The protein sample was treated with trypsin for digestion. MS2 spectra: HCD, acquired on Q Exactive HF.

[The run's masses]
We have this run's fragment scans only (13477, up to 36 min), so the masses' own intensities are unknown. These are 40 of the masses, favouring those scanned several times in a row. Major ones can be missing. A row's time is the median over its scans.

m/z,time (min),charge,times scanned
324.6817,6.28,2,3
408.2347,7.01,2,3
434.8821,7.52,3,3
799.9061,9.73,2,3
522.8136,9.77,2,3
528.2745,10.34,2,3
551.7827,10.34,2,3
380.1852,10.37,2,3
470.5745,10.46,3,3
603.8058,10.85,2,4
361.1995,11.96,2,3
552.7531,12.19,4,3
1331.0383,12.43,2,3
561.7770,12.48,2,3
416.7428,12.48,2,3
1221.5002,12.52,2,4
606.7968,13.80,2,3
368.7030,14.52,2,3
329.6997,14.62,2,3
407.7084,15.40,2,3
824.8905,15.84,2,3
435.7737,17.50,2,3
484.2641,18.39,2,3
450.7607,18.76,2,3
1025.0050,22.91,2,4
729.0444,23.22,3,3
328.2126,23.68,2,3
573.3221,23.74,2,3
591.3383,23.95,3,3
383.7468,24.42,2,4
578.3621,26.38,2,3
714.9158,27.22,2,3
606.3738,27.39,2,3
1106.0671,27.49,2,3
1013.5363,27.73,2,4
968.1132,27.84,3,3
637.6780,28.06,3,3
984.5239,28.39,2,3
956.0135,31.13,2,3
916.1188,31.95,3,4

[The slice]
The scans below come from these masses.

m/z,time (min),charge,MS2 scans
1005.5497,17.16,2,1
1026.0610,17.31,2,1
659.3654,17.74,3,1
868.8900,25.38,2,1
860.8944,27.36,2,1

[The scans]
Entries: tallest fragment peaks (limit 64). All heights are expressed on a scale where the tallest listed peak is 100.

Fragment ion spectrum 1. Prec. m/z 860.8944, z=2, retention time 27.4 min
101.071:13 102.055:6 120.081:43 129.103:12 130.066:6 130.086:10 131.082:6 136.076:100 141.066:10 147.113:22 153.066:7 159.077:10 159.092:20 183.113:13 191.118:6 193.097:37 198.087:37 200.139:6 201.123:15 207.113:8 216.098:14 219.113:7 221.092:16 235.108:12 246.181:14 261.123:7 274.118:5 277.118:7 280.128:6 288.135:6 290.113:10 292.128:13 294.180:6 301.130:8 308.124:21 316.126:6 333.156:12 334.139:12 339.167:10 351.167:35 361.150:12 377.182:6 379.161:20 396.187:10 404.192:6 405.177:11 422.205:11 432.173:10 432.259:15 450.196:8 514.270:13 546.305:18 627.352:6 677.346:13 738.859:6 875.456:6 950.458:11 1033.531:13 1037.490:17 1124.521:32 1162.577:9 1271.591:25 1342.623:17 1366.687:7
Rank 1: ASGYAFSSSWMNWVK
Conf.: 99%
What each peak is:
* 147.113 = y1
* 246.181 = y2
* 432.259 = y3
* 546.305 = y4
* 677.346 = y5
* 950.458 = y7
* 1037.490 = y8
* 1124.521 = y9
* 1271.591 = y10
* 1342.623 = y11
* 159.077 = b2
* 216.098 = b3
* 379.161 = b4
* 450.196 = b5
* 129.103 = y1-H2O
* 130.086 = y1-NH3
* 141.066 = b2-H2O
* 198.087 = b3-H2O
* 361.150 = b4-H2O
* 131.082 = a2
* 351.167 = a4
* 422.205 = a5
* 191.118 = internal AF-CO
* 193.097 = internal GY-CO
* 207.113 = internal YA-CO
* 219.113 = internal AF
* 221.092 = internal GY
* 235.108 = internal YA
* 274.118 = internal SW
* 290.113 = internal SGY-H2O
* 292.128 = internal GYA
* 301.130 = internal NW
* 308.124 = internal SGY
* 432.173 = internal WMN
* 120.081 = imm F
* 136.076 = imm Y
* 159.092 = imm W

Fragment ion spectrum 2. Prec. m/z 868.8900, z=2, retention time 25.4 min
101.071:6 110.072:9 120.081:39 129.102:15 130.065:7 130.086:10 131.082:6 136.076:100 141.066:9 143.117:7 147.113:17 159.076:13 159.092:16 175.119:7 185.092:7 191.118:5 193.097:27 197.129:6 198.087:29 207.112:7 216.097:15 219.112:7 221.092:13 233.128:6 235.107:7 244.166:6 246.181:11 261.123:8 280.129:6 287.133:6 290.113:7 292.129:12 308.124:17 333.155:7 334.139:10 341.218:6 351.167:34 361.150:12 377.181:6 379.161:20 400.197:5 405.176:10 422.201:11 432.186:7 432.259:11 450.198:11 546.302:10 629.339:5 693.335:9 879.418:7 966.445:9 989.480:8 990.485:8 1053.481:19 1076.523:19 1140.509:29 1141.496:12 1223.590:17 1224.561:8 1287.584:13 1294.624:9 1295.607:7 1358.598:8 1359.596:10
Compared with scan 1, the neutral mass is about 15.99 Da heavier. Recurring here: that scan's b2, b3, b4, b5, y1, y2, y3 and y4. Moved by the same mass: that scan's y5 to 693.335, y7 to 966.445, y8 to 1053.481, y9 to 1140.509, y10 to 1287.584.
Rank 1: ASGYAFSSSWM(+15.99)NWVK
Conf.: 99%
What each peak is:
* 147.113 = y1
* 246.181 = y2
* 432.259 = y3
* 546.302 = y4
* 693.335 = y5
* 879.418 = y6
* 966.445 = y7
* 1053.481 = y8
* 1140.509 = y9
* 1287.584 = y10
* 159.076 = b2
* 216.097 = b3
* 379.161 = b4
* 450.198 = b5
* 129.102 = y1-H2O
* 130.086 = y1-NH3
* 629.339 = y5-CH4SO
* 989.480 = y8-CH4SO
* 1223.590 = y10-CH4SO
* 1294.624 = y11-CH4SO
* 141.066 = b2-H2O
* 198.087 = b3-H2O
* 361.150 = b4-H2O
* 432.186 = b5-H2O
* 131.082 = a2
* 351.167 = a4
* 422.201 = a5
* 191.118 = internal AF-CO
* 193.097 = internal GY-CO
* 207.112 = internal YA-CO
* 219.112 = internal AF
* 221.092 = internal GY
* 235.107 = internal YA
* 290.113 = internal SGY-H2O
* 292.129 = internal GYA
* 308.124 = internal SGY
* 400.197 = internal NWV
* 120.081 = imm F
* 136.076 = imm Y
* 159.092 = imm W
* 990.485 = y8-CH4SO iso1

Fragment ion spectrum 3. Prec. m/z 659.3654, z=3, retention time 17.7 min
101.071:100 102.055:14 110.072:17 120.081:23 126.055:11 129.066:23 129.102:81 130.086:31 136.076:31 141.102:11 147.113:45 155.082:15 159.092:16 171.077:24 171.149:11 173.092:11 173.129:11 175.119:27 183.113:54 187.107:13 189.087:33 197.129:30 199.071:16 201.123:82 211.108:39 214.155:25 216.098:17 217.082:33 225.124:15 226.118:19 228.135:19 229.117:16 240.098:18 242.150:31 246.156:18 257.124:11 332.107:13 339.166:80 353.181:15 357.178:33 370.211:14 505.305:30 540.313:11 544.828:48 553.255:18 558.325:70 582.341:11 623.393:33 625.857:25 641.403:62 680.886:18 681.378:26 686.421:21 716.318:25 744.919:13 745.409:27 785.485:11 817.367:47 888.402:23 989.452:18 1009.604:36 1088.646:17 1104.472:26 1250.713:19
Rank 1: EVQLQQSGPE(-18.01)LVKPGASVK
Conf.: 85%
What each peak is:
* 147.113 = y1
* 558.325 = y6
* 686.421 = y7
* 785.485 = y8
* 1009.604 = y10
* 505.305 = y10^2
* 582.341 = y12^2
* 1250.713 = y13
* 625.857 = y13^2
* 229.117 = b2
* 357.178 = b3
* 129.102 = y1-H2O
* 130.086 = y1-NH3
* 540.313 = y6-H2O
* 1088.646 = y11-H2O
* 544.828 = y11-H2O^2
* 680.886 = y14-H2O^2
* 681.378 = y14-NH3^2
* 744.919 = y15-H2O^2
* 745.409 = y15-NH3^2
* 211.108 = b2-H2O
* 339.166 = b3-H2O
* 102.055 = a1
* 201.123 = a2
* 129.066 = internal GA
* 155.082 = internal GP
* 187.107 = internal SV
* 197.129 = internal E(-18.01)L-CO
* 214.155 = internal QL-CO
* 216.098 = internal QS
* 225.124 = internal E(-18.01)L
* 226.118 = internal PGA
* 228.135 = internal VQ
* 242.150 = internal QL
* 257.124 = internal QQ
* 370.211 = internal QLQ
* 101.071 = imm Q

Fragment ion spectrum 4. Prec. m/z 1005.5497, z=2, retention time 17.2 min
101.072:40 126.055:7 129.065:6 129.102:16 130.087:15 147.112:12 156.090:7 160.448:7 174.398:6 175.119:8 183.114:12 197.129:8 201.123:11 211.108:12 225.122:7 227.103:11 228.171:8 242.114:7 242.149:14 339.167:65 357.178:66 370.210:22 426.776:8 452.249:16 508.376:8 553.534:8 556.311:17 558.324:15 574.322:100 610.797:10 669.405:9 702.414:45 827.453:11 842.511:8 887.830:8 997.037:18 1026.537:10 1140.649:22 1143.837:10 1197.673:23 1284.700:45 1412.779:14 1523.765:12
Rank 1: EVQLQQSGPELVKP(+15.99)GASVK
Conf.: 35%
What each peak is:
* 147.112 = y1
* 574.322 = y6
* 702.414 = y7
* 1140.649 = y11
* 1197.673 = y12
* 1284.700 = y13
* 1412.779 = y14
* 827.453 = y16^2
* 357.178 = b3
* 129.102 = y1-H2O
* 130.087 = y1-NH3
* 228.171 = y2-H2O
* 556.311 = y6-H2O
* 211.108 = b2-H2O
* 339.167 = b3-H2O
* 452.249 = b4-H2O
* 201.123 = a2
* 997.037 = parent-NH3^2
* 129.065 = internal GA
* 227.103 = internal PE
* 242.114 = internal SGP
* 242.149 = internal QL
* 370.210 = internal QLQ
* 101.072 = imm Q

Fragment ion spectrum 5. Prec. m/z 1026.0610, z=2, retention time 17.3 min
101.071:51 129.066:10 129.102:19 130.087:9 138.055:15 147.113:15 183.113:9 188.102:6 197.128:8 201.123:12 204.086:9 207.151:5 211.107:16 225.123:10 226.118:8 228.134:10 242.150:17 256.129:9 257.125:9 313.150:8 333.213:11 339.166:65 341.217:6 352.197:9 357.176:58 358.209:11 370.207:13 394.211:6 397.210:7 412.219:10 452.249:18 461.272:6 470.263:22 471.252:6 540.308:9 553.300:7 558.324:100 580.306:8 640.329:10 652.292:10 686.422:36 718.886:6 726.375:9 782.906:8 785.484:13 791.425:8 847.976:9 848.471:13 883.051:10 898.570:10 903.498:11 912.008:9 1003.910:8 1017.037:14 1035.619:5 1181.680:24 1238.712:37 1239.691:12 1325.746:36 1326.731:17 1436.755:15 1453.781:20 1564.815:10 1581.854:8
Relative to scan 3, this peptide measures about 75.03 Da heavier. Recurring here: that scan's b3, y1, y6, y7 and y8. Shifted by that mass: scan 3's y13 to 1325.746.
Rank 1: EVQLQQSGPE(+57.02)LVKPGASVK
Conf.: 75%
What each peak is:
* 147.113 = y1
* 333.213 = y3
* 461.272 = y5
* 558.324 = y6
* 686.422 = y7
* 785.484 = y8
* 898.570 = y9
* 1181.680 = y11
* 1238.712 = y12
* 1325.746 = y13
* 1453.781 = y14
* 1581.854 = y15
* 791.425 = y15^2
* 847.976 = y16^2
* 912.008 = y17^2
* 357.176 = b3
* 470.263 = b4
* 726.375 = b6
* 129.102 = y1-H2O
* 130.087 = y1-NH3
* 540.308 = y6-H2O
* 1436.755 = y14-NH3
* 718.886 = y14-NH3^2
* 1564.815 = y15-NH3
* 782.906 = y15-NH3^2
* 903.498 = y17-NH3^2
* 211.107 = b2-H2O
* 339.166 = b3-H2O
* 452.249 = b4-H2O
* 580.306 = b5-H2O
* 201.123 = a2
* 1017.037 = parent-H2O^2
* 129.066 = internal GA
* 226.118 = internal PGA
* 228.134 = internal VQ
* 242.150 = internal QL
* 257.125 = internal QQ
* 313.150 = internal PGAS
* 341.217 = internal VQL
* 370.207 = internal QLQ
* 397.210 = internal PE(+57.02)L
* 412.219 = internal PGASV
* 101.071 = imm Q
* 848.471 = y16^2 iso1

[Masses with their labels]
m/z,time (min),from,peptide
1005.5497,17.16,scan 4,EVQLQQSGPELVKP(+15.99)GASVK (only a guess)
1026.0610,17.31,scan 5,EVQLQQSGPE(+57.02)LVKPGASVK (uncertain)
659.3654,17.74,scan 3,EVQLQQSGPE(-18.01)LVKPGASVK
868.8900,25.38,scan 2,ASGYAFSSSWM(+15.99)NWVK
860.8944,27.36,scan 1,ASGYAFSSSWMNWVK